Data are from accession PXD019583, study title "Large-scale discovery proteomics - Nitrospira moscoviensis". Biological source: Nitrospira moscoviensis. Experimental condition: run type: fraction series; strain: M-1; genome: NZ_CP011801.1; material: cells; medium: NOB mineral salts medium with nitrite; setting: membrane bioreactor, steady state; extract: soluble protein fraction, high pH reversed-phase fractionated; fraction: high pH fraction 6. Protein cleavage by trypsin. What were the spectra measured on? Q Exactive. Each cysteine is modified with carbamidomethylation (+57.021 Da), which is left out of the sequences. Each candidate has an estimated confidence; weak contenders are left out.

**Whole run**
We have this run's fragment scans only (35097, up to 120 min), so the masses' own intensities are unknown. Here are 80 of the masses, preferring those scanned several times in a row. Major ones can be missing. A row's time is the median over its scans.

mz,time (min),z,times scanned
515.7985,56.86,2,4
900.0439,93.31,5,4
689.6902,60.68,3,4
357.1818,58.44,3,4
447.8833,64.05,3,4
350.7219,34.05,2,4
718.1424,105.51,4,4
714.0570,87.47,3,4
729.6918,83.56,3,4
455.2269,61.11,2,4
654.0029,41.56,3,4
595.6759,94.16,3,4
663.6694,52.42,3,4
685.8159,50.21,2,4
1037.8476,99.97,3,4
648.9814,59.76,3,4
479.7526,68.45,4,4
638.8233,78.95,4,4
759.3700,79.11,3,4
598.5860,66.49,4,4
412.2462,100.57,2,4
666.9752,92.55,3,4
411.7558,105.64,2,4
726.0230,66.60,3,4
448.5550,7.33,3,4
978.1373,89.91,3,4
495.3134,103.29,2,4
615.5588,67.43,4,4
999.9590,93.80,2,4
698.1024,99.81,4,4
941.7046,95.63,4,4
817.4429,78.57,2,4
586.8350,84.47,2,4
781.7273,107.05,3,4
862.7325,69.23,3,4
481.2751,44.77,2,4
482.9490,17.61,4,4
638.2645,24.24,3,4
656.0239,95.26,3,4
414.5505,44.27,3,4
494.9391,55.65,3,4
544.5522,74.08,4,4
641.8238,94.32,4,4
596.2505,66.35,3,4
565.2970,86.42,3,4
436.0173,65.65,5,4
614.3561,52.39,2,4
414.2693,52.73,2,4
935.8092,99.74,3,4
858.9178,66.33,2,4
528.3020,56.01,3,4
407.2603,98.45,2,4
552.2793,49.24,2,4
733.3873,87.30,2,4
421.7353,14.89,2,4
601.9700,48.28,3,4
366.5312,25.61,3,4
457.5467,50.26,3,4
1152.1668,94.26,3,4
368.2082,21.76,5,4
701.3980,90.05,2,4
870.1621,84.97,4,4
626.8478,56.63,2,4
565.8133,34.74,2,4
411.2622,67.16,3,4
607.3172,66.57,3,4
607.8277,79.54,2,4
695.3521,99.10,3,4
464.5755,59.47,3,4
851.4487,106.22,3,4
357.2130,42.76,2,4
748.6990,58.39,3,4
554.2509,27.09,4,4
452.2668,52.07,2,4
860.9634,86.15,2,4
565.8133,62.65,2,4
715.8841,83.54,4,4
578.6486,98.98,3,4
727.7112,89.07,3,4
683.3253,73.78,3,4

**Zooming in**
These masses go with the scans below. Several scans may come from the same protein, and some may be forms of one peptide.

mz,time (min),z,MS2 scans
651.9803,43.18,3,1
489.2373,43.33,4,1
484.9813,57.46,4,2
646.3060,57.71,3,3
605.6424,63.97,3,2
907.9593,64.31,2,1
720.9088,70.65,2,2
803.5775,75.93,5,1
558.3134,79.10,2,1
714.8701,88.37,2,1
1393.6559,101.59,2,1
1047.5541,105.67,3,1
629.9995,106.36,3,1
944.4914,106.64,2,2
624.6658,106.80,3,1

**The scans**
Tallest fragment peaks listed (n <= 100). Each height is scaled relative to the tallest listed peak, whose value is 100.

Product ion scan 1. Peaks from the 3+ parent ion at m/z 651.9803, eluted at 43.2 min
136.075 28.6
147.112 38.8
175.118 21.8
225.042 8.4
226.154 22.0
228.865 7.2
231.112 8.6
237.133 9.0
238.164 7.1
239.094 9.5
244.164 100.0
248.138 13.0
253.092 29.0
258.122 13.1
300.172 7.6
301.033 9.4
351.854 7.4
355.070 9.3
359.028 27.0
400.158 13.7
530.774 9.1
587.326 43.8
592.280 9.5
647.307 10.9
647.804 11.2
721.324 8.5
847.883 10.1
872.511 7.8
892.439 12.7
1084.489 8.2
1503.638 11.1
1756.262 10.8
Interpreted peaks:
m/z 244.164: y2
m/z 147.112: y1
m/z 226.154: y2-18
m/z 258.122: b2-18
m/z 248.138: a2
m/z 647.804: b10-17^2
m/z 647.307: b10-18^2
m/z 592.280: b9^2
m/z 721.324: b11-17^2
m/z 1084.489: b8
Proposed sequence: QFVHDRDWVQFHDPK
Chance of being right: 90%
Protein: MazG nucleotide pyrophosphohydrolase (NITMOv2_3338, A0A0K2GFK4)

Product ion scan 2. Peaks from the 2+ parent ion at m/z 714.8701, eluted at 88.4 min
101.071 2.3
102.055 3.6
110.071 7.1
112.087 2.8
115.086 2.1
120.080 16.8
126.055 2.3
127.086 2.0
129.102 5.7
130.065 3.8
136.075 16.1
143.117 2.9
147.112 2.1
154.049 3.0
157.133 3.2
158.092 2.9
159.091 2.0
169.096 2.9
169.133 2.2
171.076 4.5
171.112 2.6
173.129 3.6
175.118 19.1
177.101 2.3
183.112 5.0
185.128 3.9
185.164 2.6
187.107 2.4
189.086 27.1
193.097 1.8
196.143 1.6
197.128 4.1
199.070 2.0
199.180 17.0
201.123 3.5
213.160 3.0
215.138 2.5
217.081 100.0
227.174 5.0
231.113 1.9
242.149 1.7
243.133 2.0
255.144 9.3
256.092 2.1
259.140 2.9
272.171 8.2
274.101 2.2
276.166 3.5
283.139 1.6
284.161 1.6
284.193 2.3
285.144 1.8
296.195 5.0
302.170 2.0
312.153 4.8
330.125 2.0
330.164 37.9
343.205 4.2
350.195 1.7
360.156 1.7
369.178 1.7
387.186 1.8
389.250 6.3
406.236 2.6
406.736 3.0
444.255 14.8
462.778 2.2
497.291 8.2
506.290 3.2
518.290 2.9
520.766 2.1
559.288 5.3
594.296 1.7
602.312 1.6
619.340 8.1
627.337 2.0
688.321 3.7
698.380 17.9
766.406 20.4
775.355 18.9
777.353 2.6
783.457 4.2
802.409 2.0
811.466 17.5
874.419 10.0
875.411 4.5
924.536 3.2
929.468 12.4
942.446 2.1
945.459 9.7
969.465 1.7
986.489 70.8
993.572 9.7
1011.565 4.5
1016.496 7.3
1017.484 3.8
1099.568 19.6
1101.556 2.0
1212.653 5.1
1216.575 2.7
Interpreted peaks:
m/z 217.081: b2
m/z 986.489: y8
m/z 330.164: b3
m/z 189.086: a2
m/z 766.406: y6
m/z 1099.568: y9
m/z 175.118: y1
m/z 199.180: int(LI-28)
m/z 120.080: imm F
m/z 136.075: imm Y
m/z 929.468: y7
m/z 619.340: y5
m/z 389.250: y3
m/z 1212.653: y10
m/z 227.174: int(LI)
m/z 312.153: b3-18
m/z 197.128: int(LT-18)
m/z 102.055: imm E
m/z 276.166: y2
m/z 143.117: int(IG-28)
m/z 518.290: y4
m/z 259.140: y2-17
m/z 158.092: y1-17
m/z 112.087: imm R-17
m/z 171.112: int(IG)
m/z 215.138: int(LT)
m/z 284.193: int(LIG)
m/z 302.170: a3
m/z 243.133: int(EL)
m/z 199.070: b2-18
m/z 969.465: y8-17
m/z 602.312: y5-17
Proposed sequence: SELIGYFTELTR
Chance of being right: 99%
Protein: Alpha-1,4-glucan:maltose-1-phosphate maltosyltransferase (glgE, A0A0K2GI06)
Probable co-eluting peptide: ERVELAIISLAAVSEDTAPR/3 at m/z 714.06, with y2 272.171, y3 343.205, y4 444.255, y6 688.321, b6 698.380, y7 775.355, b7 811.466, y8 874.419, y9 945.459, y10 1016.496

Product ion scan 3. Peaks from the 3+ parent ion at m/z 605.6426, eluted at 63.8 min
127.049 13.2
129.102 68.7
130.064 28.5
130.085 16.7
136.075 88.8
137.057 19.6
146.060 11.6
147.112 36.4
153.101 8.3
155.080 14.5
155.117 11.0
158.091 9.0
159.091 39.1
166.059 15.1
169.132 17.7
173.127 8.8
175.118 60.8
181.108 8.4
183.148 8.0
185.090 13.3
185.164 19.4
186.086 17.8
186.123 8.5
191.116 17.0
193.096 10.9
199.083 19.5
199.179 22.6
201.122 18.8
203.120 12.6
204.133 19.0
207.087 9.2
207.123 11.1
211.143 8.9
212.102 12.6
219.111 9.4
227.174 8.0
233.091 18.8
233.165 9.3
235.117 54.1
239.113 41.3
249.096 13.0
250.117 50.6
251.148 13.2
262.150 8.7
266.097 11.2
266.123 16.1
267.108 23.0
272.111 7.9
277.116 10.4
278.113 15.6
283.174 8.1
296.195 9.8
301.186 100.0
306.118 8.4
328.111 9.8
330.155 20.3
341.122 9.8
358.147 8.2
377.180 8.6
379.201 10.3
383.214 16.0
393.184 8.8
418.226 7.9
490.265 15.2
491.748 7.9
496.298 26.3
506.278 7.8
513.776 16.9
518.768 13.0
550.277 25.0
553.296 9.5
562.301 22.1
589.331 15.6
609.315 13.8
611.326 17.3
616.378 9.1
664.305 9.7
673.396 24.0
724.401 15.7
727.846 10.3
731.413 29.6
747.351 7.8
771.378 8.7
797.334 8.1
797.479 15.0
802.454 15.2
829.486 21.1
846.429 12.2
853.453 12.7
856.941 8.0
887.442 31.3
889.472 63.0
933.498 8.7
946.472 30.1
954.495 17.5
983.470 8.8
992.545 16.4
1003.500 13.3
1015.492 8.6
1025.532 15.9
Interpreted peaks:
m/z 136.075: imm Y
m/z 175.118: y1
m/z 250.117: a2
m/z 731.413: y6
m/z 562.301: y10^2
m/z 513.776: y9^2
m/z 278.113: b2
m/z 802.454: y7
m/z 553.296: y10-18^2
m/z 158.091: y1-17
m/z 393.184: int(PHSA)
m/z 377.180: b3
Proposed sequence: NYVSLDPHSAPAQIFR
Chance of being right: 99%
Protein: Alpha-1,4-glucan:maltose-1-phosphate maltosyltransferase (glgE, A0A0K2GI06)

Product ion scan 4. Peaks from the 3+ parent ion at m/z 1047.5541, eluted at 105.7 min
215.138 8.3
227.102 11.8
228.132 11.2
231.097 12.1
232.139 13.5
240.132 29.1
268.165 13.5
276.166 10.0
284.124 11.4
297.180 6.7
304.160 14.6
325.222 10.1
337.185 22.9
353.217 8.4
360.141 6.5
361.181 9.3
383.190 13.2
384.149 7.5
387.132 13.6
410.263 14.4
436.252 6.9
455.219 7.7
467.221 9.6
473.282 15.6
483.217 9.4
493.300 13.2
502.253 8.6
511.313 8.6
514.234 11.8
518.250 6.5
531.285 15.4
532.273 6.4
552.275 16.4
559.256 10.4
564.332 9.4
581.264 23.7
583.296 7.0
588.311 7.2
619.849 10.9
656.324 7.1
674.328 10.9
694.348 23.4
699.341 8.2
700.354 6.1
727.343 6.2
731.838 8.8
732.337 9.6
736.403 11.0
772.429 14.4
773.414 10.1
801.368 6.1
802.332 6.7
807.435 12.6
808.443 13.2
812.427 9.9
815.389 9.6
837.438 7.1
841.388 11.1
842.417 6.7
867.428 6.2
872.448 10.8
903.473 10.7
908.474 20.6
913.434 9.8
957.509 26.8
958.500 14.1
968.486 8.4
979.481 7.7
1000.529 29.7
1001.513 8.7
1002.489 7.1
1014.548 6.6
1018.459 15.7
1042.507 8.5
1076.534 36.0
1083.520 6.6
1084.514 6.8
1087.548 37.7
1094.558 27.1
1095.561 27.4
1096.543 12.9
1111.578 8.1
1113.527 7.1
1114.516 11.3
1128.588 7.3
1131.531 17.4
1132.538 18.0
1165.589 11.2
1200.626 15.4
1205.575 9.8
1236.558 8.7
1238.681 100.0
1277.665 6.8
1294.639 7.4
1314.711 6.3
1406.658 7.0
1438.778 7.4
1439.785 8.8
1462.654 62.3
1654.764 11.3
Interpreted peaks: none made
Proposed sequence: unknown
Seems to contain ions of: ALLITDECISCGACLPECPNEAIFETR/3 at m/z 1047.15, with y2 276.166, y4 552.275, y6 736.403, y8 979.481, y9 1076.534, y12 1462.654

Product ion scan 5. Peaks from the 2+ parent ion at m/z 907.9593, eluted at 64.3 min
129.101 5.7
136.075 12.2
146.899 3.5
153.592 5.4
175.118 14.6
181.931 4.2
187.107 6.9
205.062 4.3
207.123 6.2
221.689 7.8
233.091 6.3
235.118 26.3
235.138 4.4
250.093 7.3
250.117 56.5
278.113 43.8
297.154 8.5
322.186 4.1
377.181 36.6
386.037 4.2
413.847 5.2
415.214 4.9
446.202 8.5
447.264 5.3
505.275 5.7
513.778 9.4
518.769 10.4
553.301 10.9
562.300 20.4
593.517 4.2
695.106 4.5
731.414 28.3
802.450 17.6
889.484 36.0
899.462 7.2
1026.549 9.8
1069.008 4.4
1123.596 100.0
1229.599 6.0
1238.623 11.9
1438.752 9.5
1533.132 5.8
The same neutral mass as scan 3, in a different charge state. Shared peaks include that scan's b2, b3, y1, y6, y7, y9^2 and y10^2.
Interpreted peaks:
m/z 1123.596: y10
m/z 250.117: a2
m/z 278.113: b2
m/z 377.181: b3
m/z 889.484: y8
m/z 731.414: y6
m/z 235.118: int(PH)
m/z 562.300: y10^2
m/z 802.450: y7
m/z 175.118: y1
m/z 136.075: imm Y
m/z 1238.623: y11
m/z 553.301: y10-18^2
m/z 1026.549: y9
m/z 1438.752: y13
m/z 513.778: y9^2
m/z 297.154: int(PAQ)
m/z 446.202: b4-18
m/z 187.107: int(VS)
m/z 207.123: int(PH-28)
m/z 415.214: int(VSLD)
m/z 322.186: y2
Proposed sequence: NYVSLDPHSAPAQIFR
Chance of being right: 99%
Protein: Alpha-1,4-glucan:maltose-1-phosphate maltosyltransferase (glgE, A0A0K2GI06)

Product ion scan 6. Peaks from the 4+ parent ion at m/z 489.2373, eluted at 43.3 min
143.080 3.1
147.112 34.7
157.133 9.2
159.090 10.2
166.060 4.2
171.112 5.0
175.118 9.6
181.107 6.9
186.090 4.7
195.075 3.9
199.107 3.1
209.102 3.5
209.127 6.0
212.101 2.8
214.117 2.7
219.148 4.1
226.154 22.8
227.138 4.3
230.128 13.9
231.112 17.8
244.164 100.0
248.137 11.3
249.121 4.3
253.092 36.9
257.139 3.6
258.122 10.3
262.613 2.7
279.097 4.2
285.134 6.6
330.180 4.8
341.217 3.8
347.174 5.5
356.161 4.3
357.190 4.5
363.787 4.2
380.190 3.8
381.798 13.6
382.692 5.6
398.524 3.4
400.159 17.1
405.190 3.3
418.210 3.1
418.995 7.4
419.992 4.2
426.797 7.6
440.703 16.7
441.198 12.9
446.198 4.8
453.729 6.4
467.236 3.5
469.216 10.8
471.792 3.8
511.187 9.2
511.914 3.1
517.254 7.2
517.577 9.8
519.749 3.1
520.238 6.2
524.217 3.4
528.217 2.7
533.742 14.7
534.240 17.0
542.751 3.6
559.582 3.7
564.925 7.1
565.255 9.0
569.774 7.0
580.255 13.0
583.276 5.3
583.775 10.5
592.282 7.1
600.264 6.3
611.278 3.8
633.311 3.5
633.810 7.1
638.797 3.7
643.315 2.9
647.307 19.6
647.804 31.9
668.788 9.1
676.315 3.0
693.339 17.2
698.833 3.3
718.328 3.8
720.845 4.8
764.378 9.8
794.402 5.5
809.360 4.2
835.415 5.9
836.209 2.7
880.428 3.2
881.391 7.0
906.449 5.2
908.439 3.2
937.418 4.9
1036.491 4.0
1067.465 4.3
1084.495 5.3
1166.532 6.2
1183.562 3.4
Same neutral mass as scan 1, in a different charge state and at about the same time. The peaks in common include that scan's b8, b9^2, y1 and y2.
Interpreted peaks:
m/z 244.164: y2
m/z 253.092: int(HD)
m/z 147.112: y1
m/z 647.804: b10-17^2
m/z 226.154: y2-18
m/z 647.307: b10-18^2
m/z 400.159: int(FHD)
m/z 534.240: b8-17^2
m/z 440.703: b7-18^2
m/z 533.742: b8-18^2
m/z 441.198: b7-17^2
m/z 248.137: a2
m/z 583.775: b9-17^2
m/z 258.122: b2-18
m/z 159.090: imm W
m/z 592.282: b9^2
m/z 881.391: b7-17
m/z 285.134: int(FH)
m/z 1166.532: b9-17
m/z 1084.495: b8
m/z 583.276: b9-18^2
m/z 720.845: b11-18^2
m/z 357.190: b3-18
m/z 1067.465: b8-17
m/z 227.138: y2-17
m/z 542.751: b8^2
m/z 257.139: int(FH-28)
m/z 1183.562: b9
m/z 524.217: int(HDRD)
m/z 643.315: y5
m/z 528.217: int(QFHD)
Proposed sequence: QFVHDRDWVQFHDPK
Chance of being right: 90%
Protein: MazG nucleotide pyrophosphohydrolase (NITMOv2_3338, A0A0K2GFK4)

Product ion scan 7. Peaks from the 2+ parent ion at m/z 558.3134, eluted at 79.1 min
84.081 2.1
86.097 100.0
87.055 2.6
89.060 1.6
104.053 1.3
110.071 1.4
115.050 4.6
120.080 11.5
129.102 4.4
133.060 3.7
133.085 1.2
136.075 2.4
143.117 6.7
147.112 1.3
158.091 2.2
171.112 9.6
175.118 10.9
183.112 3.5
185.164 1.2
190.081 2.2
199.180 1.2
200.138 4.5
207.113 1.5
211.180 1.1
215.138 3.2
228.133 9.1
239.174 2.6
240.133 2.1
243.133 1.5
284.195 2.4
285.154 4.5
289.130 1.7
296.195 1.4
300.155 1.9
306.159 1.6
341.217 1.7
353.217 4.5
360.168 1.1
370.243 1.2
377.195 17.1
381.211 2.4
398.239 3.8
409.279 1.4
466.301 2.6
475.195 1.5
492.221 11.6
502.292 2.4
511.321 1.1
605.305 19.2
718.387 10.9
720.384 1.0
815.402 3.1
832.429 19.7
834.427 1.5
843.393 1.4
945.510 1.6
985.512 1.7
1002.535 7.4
Interpreted peaks:
m/z 86.097: imm L/I
m/z 832.429: y7
m/z 605.305: y5
m/z 377.195: y3
m/z 492.221: y4
m/z 175.118: y1
m/z 718.387: y6
m/z 171.112: b2
m/z 228.133: int(IN)
m/z 1002.535: y9
m/z 143.117: a2
m/z 285.154: int(GIN)
m/z 200.138: int(IN-28)
m/z 398.239: b4
m/z 815.402: y7-17
m/z 87.055: imm N
m/z 284.195: b3
m/z 381.211: b4-17
m/z 158.091: y1-17
m/z 300.155: int(LDA)
m/z 341.217: int(INL)
m/z 289.130: y2-17
m/z 985.512: y9-17
m/z 306.159: y2
m/z 945.510: y8
m/z 475.195: y4-17
m/z 104.053: imm M
m/z 370.243: a4
m/z 360.168: y3-17
m/z 511.321: b5
Proposed sequence: LGINLLDAMR
Chance of being right: 99%
Protein: MazG nucleotide pyrophosphohydrolase (NITMOv2_3338, A0A0K2GFK4)

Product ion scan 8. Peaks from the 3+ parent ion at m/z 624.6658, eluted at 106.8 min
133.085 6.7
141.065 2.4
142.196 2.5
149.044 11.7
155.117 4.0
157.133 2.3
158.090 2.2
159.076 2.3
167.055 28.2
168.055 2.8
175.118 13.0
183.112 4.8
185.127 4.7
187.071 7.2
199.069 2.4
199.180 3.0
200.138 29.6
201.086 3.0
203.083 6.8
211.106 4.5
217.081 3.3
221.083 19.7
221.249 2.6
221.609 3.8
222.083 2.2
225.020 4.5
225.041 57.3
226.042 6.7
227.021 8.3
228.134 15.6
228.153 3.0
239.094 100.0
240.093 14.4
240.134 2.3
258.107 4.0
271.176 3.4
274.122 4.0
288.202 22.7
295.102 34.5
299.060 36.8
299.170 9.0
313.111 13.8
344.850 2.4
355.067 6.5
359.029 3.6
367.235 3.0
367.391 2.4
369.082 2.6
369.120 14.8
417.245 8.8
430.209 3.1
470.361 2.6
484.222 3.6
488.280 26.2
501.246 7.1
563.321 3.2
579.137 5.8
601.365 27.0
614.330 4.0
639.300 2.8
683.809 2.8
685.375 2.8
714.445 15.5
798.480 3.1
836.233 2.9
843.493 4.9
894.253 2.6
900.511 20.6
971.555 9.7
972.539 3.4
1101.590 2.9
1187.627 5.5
Interpreted peaks:
m/z 200.138: a2
m/z 601.365: y5
m/z 488.280: y4
m/z 288.202: y2
m/z 900.511: y8
m/z 228.134: b2
m/z 714.445: y6
m/z 175.118: y1
m/z 971.555: y9
m/z 299.170: b3
m/z 417.245: y3
m/z 501.246: b5
m/z 1187.627: y11
m/z 843.493: y7
m/z 211.106: b2-17
m/z 614.330: b6
m/z 274.122: int(AMA)
m/z 258.107: int(EAG)
m/z 484.222: b5-17
m/z 271.176: a3
m/z 430.209: b4
m/z 685.375: b7
m/z 158.090: y1-17
Proposed sequence: NLAMALASEAGELLAELR
Chance of being right: 99%
Protein: MazG nucleotide pyrophosphohydrolase (NITMOv2_3338, A0A0K2GFK4)

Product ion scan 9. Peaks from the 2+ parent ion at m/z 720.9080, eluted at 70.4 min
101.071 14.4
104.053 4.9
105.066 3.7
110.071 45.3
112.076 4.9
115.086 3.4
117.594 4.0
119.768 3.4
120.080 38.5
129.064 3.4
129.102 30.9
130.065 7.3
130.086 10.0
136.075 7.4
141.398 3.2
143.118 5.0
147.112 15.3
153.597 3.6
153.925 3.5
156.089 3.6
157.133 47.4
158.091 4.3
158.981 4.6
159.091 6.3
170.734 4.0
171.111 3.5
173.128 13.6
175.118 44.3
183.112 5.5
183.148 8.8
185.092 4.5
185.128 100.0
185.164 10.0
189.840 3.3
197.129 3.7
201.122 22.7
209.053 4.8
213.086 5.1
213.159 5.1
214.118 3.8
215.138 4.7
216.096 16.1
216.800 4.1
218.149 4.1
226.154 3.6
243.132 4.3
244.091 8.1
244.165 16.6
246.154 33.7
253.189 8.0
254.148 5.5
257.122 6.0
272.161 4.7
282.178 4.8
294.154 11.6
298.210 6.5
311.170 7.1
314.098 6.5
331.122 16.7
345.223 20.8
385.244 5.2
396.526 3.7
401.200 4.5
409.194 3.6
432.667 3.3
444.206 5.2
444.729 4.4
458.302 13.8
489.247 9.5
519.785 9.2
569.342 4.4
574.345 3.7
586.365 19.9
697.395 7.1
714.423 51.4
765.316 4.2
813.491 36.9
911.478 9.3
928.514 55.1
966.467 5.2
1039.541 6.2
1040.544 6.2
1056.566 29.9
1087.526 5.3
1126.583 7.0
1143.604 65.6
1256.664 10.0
Interpreted peaks:
m/z 185.128: b2
m/z 1143.604: y10
m/z 928.514: y8
m/z 714.423: y6
m/z 157.133: a2
m/z 175.118: y1
m/z 813.491: y7
m/z 246.154: y2
m/z 1056.566: y9
m/z 201.122: int(LS)
m/z 345.223: y3
m/z 586.365: y5
m/z 331.122: int(SQD)
m/z 216.096: int(SQ)
m/z 101.071: imm Q
m/z 458.302: y4
m/z 173.128: int(LS-28)
m/z 185.164: int(LV-28)
m/z 519.785: y9-18^2
m/z 244.091: int(QD)
m/z 697.395: y6-17
m/z 1126.583: y10-17
m/z 298.210: b3
m/z 1040.544: y9-17+i
m/z 1039.541: y9-17
m/z 257.122: int(QQ)
m/z 254.148: int(ALS-18)
m/z 183.112: int(LS-18)
m/z 444.206: int(LSQD)
m/z 385.244: b4
m/z 213.159: int(LV)
m/z 143.118: int(VA-28)
m/z 272.161: int(ALS)
m/z 569.342: y5-17
m/z 158.091: y1-17
m/z 171.111: int(VA)
Proposed sequence: LALSQDVQQLVAR
Chance of being right: 99%
Protein: Alpha-1,4-glucan:maltose-1-phosphate maltosyltransferase (glgE, A0A0K2GI06)

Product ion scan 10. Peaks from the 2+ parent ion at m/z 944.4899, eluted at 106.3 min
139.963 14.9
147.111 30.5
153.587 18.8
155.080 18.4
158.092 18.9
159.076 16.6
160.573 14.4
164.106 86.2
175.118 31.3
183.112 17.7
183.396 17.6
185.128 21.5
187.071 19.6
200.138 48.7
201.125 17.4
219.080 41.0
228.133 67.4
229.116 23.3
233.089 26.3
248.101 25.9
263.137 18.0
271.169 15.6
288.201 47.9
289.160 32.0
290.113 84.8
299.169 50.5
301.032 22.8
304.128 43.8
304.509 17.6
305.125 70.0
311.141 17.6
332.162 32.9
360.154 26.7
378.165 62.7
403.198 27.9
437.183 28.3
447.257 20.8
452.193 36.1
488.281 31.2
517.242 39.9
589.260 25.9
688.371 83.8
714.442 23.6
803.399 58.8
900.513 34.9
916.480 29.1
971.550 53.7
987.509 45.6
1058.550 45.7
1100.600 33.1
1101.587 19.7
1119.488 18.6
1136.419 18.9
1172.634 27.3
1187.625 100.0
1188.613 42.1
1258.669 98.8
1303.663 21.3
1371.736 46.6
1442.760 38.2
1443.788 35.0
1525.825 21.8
Compared with scan 8, this peptide measures about 15.99 Da heavier. The peaks in common include scan 8's b3, y1, y2, y4, y6, y8, y9 and y11. Moved by the same mass: scan 8's b5 to 517.242.
Interpreted peaks:
m/z 1187.625: y11
m/z 1258.669: y12
m/z 290.113: int(AM(+15.99)A)
m/z 228.133: b2
m/z 971.550: y9
m/z 299.169: b3
m/z 200.138: a2
m/z 288.201: y2
m/z 1371.736: y13
m/z 517.242: b5
m/z 1442.760: y14
m/z 900.513: y8
m/z 1100.600: y10
m/z 332.162: int(LAM(+15.99))
m/z 175.118: y1
m/z 488.281: y4
m/z 403.198: int(LAM(+15.99)A)
m/z 714.442: y6
m/z 1525.825: y15-64
m/z 158.092: y1-17
Proposed sequence: NLAM(+15.99)ALASEAGELLAELR
Chance of being right: 99%
Protein: MazG nucleotide pyrophosphohydrolase (NITMOv2_3338, A0A0K2GFK4)

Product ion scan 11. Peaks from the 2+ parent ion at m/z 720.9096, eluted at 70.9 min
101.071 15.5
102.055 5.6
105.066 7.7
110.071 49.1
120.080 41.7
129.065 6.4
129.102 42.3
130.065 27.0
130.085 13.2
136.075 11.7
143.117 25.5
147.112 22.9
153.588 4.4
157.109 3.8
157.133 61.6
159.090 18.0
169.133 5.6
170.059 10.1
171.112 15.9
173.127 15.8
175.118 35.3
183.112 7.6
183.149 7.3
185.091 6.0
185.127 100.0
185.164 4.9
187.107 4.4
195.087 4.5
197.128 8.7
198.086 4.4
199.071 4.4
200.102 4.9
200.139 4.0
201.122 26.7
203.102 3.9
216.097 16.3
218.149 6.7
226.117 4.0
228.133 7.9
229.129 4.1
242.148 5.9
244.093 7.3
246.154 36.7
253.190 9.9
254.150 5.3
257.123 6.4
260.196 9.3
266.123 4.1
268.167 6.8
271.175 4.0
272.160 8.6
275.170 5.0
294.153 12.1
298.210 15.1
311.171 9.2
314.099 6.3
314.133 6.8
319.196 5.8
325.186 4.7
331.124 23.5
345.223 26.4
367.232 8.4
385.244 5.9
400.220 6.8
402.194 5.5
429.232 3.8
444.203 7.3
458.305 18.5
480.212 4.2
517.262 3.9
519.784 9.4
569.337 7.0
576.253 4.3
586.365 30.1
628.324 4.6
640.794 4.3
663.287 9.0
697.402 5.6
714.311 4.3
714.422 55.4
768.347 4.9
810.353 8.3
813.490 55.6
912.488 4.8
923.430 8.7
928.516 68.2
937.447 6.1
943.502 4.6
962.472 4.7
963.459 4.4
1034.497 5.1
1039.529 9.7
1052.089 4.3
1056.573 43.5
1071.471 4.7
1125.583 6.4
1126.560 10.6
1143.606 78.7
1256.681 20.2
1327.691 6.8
Same precursor as scan 9 and at about the same time. Recurring here: scan 9's y3, y4, y5, y6, y7, y8, y9 and y10.
Interpreted peaks:
m/z 185.127: b2
m/z 1143.606: y10
m/z 928.516: y8
m/z 157.133: a2
m/z 813.490: y7
m/z 714.422: y6
m/z 1056.573: y9
m/z 246.154: y2
m/z 175.118: y1
m/z 586.365: y5
m/z 201.122: int(LS)
m/z 345.223: y3
m/z 143.117: int(VA-28)
m/z 331.124: int(SQD)
m/z 1256.681: y11
m/z 458.305: y4
m/z 216.097: int(SQ)
m/z 171.112: int(VA)
m/z 173.127: int(LS-28)
m/z 101.071: imm Q
m/z 298.210: b3
m/z 519.784: y9-18^2
m/z 272.160: int(ALS)
m/z 367.232: b4-18
m/z 228.133: int(VQ)
m/z 183.112: int(LS-18)
m/z 444.203: int(LSQD)
m/z 244.093: int(QD)
m/z 569.337: y5-17
m/z 400.220: int(ALSQ)
m/z 257.123: int(QQ)
m/z 242.148: int(QL)
m/z 385.244: b4
m/z 697.402: y6-17
m/z 254.150: int(ALS-18)
m/z 628.324: b6
m/z 198.086: int(SQ-18)
m/z 229.129: y2-17
m/z 200.139: int(VQ-28)
m/z 157.109: y1-18
Proposed sequence: LALSQDVQQLVAR
Chance of being right: 99%
Protein: Alpha-1,4-glucan:maltose-1-phosphate maltosyltransferase (glgE, A0A0K2GI06)

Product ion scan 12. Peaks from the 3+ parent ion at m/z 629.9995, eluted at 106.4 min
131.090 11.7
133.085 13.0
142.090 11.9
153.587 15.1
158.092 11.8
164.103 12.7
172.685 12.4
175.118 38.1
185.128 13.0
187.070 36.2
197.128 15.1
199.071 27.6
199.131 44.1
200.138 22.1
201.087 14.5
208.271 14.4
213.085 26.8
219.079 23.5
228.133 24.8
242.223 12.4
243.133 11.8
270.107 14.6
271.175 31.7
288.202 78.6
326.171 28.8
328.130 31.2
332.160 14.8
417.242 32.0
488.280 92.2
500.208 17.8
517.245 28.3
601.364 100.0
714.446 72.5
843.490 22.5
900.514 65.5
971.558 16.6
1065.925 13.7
Same neutral mass as scan 10, at another charge and at about the same time. Recurring here: scan 10's b2, b5, y1, y2, y4, y6, y8 and y9.
Interpreted peaks:
m/z 601.364: y5
m/z 488.280: y4
m/z 288.202: y2
m/z 714.446: y6
m/z 900.514: y8
m/z 175.118: y1
m/z 187.070: int(GE)
m/z 417.242: y3
m/z 271.175: a3
m/z 517.245: b5
m/z 228.133: b2
m/z 219.079: int(AM(+15.99))
m/z 843.490: y7
m/z 200.138: a2
m/z 971.558: y9
m/z 332.160: int(LAM(+15.99))
m/z 201.087: int(EA)
m/z 185.128: int(LA)
m/z 158.092: y1-17
m/z 243.133: int(EL)
Proposed sequence: NLAM(+15.99)ALASEAGELLAELR
Chance of being right: 99%
Protein: MazG nucleotide pyrophosphohydrolase (NITMOv2_3338, A0A0K2GFK4)

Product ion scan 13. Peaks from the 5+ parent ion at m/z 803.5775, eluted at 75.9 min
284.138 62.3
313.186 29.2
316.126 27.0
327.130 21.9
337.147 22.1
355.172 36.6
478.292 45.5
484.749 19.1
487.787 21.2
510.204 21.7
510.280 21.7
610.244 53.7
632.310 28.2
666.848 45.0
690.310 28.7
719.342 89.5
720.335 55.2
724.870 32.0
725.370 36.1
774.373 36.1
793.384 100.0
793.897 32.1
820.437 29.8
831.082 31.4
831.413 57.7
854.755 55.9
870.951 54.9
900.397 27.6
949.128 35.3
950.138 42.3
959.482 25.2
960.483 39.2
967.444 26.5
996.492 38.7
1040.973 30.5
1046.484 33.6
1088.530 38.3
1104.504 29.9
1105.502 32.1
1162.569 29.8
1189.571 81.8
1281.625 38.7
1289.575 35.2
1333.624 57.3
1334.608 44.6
Interpreted peaks:
m/z 793.384: y22^3
m/z 1189.571: y22^2
m/z 831.413: y23^3+i
m/z 854.755: y24^3
m/z 870.951: y15^2
m/z 478.292: y3
m/z 666.848: y11^2
m/z 996.492: y18^2
m/z 1281.625: y24^2
m/z 355.172: int(PWA)
m/z 774.373: y21^3
m/z 949.128: y26^3
m/z 831.082: y23^3
m/z 820.437: y14^2
m/z 313.186: int(AIGA)
m/z 316.126: b3
m/z 959.482: y17-17^2
m/z 327.130: int(GPGD)
m/z 510.204: b5-18
Proposed sequence: NNSPDAGPGDPGSPWAIGAEEGGHTAVHPELGTLEDFRR with an M+3 precursor
Chance of being right: 85%
Competing matches: anything else (15%)
Protein: Alpha-1,4-glucan:maltose-1-phosphate maltosyltransferase (glgE, A0A0K2GI06)

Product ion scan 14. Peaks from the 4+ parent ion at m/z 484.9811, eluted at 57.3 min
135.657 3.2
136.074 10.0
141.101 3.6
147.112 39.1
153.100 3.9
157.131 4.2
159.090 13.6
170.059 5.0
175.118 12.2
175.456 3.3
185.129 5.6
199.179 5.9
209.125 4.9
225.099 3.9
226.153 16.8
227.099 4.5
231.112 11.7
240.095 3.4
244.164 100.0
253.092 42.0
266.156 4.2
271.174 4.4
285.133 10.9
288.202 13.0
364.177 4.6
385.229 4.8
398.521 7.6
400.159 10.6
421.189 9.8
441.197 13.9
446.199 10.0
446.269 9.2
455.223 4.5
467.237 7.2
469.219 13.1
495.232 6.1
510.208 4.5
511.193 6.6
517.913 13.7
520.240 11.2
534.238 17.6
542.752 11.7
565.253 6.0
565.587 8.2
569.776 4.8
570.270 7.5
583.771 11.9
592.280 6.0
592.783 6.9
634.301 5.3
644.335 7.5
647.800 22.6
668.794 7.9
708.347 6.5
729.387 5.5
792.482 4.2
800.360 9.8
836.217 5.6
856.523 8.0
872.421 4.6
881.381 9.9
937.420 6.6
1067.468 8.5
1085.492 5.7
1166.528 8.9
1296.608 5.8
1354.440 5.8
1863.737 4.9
Against scan 1, this peptide measures about 17.02 Da lighter. Recurring here: scan 1's y1 and y2. Shifted by that mass, divided by the ion's charge: scan 1's b8 to 1067.468, b9^2 to 583.771.
Interpreted peaks:
m/z 244.164: y2
m/z 147.112: y1
m/z 647.800: b10^2
m/z 534.238: b8^2
m/z 226.153: y2-18
m/z 441.197: b7^2
m/z 159.090: imm W
m/z 583.771: b9^2
m/z 231.112: a2
m/z 400.159: int(FHD)
m/z 881.381: b7
m/z 1166.528: b9
m/z 1067.468: b8
m/z 565.587: b13^3+i
m/z 467.237: a4
m/z 495.232: b4
m/z 565.253: b13^3
Proposed sequence: (-17.03)-QFVHDRDWVQFHDPK
Chance of being right: 99%
Protein: MazG nucleotide pyrophosphohydrolase (NITMOv2_3338, A0A0K2GFK4)

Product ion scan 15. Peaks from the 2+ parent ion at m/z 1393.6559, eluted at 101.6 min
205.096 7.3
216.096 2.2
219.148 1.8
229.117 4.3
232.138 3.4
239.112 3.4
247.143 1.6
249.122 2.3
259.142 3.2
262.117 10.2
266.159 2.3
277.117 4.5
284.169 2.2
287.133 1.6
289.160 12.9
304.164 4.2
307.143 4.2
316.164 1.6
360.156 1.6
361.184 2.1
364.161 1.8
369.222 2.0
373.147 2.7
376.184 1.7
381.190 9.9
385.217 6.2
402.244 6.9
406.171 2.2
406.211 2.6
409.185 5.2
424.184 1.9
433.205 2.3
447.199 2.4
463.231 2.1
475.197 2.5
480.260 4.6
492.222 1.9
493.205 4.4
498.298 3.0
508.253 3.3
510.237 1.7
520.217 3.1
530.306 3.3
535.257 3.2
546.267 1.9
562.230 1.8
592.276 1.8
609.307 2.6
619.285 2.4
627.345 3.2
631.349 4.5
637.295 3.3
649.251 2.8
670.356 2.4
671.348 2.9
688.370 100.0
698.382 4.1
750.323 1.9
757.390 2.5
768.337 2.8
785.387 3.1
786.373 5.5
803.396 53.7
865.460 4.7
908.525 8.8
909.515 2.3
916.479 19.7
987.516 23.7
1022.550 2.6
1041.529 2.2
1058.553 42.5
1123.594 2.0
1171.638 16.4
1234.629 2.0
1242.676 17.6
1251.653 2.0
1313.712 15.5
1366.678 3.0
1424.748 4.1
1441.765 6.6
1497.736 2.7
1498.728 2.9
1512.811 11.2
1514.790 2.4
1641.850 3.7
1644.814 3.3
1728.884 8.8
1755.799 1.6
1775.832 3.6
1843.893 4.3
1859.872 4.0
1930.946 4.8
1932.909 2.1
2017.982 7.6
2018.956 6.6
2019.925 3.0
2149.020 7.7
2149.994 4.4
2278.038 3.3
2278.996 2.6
Interpreted peaks: none made
Proposed sequence: unassigned
Seems to contain ions of: GFGFVEMSSDSEAQAAIAALNGTQLGGR/2 at m/z 1392.66, with b2 205.096, y2 232.138, b3 262.117, y3 289.160, y4 402.244, b4 409.185, b5 508.253, y5 530.306, y6 631.349, b6 637.295, y7 688.370, b7 768.337

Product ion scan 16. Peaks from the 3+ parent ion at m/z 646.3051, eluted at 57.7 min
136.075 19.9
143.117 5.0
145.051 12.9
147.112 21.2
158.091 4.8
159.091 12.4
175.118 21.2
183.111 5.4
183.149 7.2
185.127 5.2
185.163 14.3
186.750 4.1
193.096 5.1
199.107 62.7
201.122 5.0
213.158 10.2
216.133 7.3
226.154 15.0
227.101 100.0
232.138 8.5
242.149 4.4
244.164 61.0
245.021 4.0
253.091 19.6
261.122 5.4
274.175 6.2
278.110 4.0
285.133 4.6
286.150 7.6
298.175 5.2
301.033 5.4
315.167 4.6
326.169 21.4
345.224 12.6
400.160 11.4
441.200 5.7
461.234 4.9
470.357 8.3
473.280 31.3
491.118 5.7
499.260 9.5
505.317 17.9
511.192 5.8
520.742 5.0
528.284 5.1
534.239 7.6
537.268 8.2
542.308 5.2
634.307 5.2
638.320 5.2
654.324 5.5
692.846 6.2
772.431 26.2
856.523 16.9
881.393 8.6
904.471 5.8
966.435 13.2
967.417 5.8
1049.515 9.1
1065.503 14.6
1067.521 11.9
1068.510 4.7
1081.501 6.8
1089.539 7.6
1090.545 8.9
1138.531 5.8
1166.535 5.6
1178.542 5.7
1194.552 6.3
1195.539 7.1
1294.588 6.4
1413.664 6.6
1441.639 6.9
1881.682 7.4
Same neutral mass as scan 14, in a different charge state and at about the same time. Shared peaks include that scan's b7, b7^2, b8^2, b9, y1 and y2.
Interpreted peaks:
m/z 244.164: y2
m/z 147.112: y1
m/z 226.154: y2-18
m/z 159.091: imm W
m/z 881.393: b7
m/z 534.239: b8^2
m/z 1441.639: b11
m/z 1413.664: a11
m/z 1294.588: b10
m/z 1138.531: a9
m/z 441.200: b7^2
m/z 1166.535: b9
Proposed sequence: (-17.03)-QFVHDRDWVQFHDPK
Chance of being right: 99%
Protein: MazG nucleotide pyrophosphohydrolase (NITMOv2_3338, A0A0K2GFK4)

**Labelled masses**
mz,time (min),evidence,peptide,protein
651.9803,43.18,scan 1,QFVHDRDWVQFHDPK,MazG nucleotide pyrophosphohydrolase (A0A0K2GFK4)
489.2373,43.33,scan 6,QFVHDRDWVQFHDPK,MazG nucleotide pyrophosphohydrolase (A0A0K2GFK4)
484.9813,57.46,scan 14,(-17.03)-QFVHDRDWVQFHDPK,MazG nucleotide pyrophosphohydrolase (A0A0K2GFK4)
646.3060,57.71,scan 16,(-17.03)-QFVHDRDWVQFHDPK,MazG nucleotide pyrophosphohydrolase (A0A0K2GFK4)
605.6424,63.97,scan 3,NYVSLDPHSAPAQIFR,glgE
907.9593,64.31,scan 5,NYVSLDPHSAPAQIFR,glgE
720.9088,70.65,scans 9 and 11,LALSQDVQQLVAR,glgE
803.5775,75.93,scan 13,NNSPDAGPGDPGSPWAIGAEEGGHTAVHPELGTLEDFRR with an M+3 precursor,glgE
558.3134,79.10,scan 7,LGINLLDAMR,MazG nucleotide pyrophosphohydrolase (A0A0K2GFK4)
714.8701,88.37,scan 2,SELIGYFTELTR,glgE
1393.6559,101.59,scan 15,unknown,-
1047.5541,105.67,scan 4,unknown,-
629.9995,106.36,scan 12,NLAM(+15.99)ALASEAGELLAELR,MazG nucleotide pyrophosphohydrolase (A0A0K2GFK4)
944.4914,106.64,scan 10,NLAM(+15.99)ALASEAGELLAELR,MazG nucleotide pyrophosphohydrolase (A0A0K2GFK4)
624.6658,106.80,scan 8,NLAMALASEAGELLAELR,MazG nucleotide pyrophosphohydrolase (A0A0K2GFK4)

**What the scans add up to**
- Scans 1, 6, 7, 8, 10, 12, 14 and 16: 3 peptides of MazG nucleotide pyrophosphohydrolase (NITMOv2_3338, A0A0K2GFK4). These scans cover residues 13-45 and 83-92 of its 115 residues.
- Scans 2, 3, 5, 9, 11 and 13: 4 peptides of Alpha-1,4-glucan:maltose-1-phosphate maltosyltransferase (glgE, A0A0K2GI06). These scans cover residues 161-173, 254-292, 441-452 and 634-649 of its 664 residues.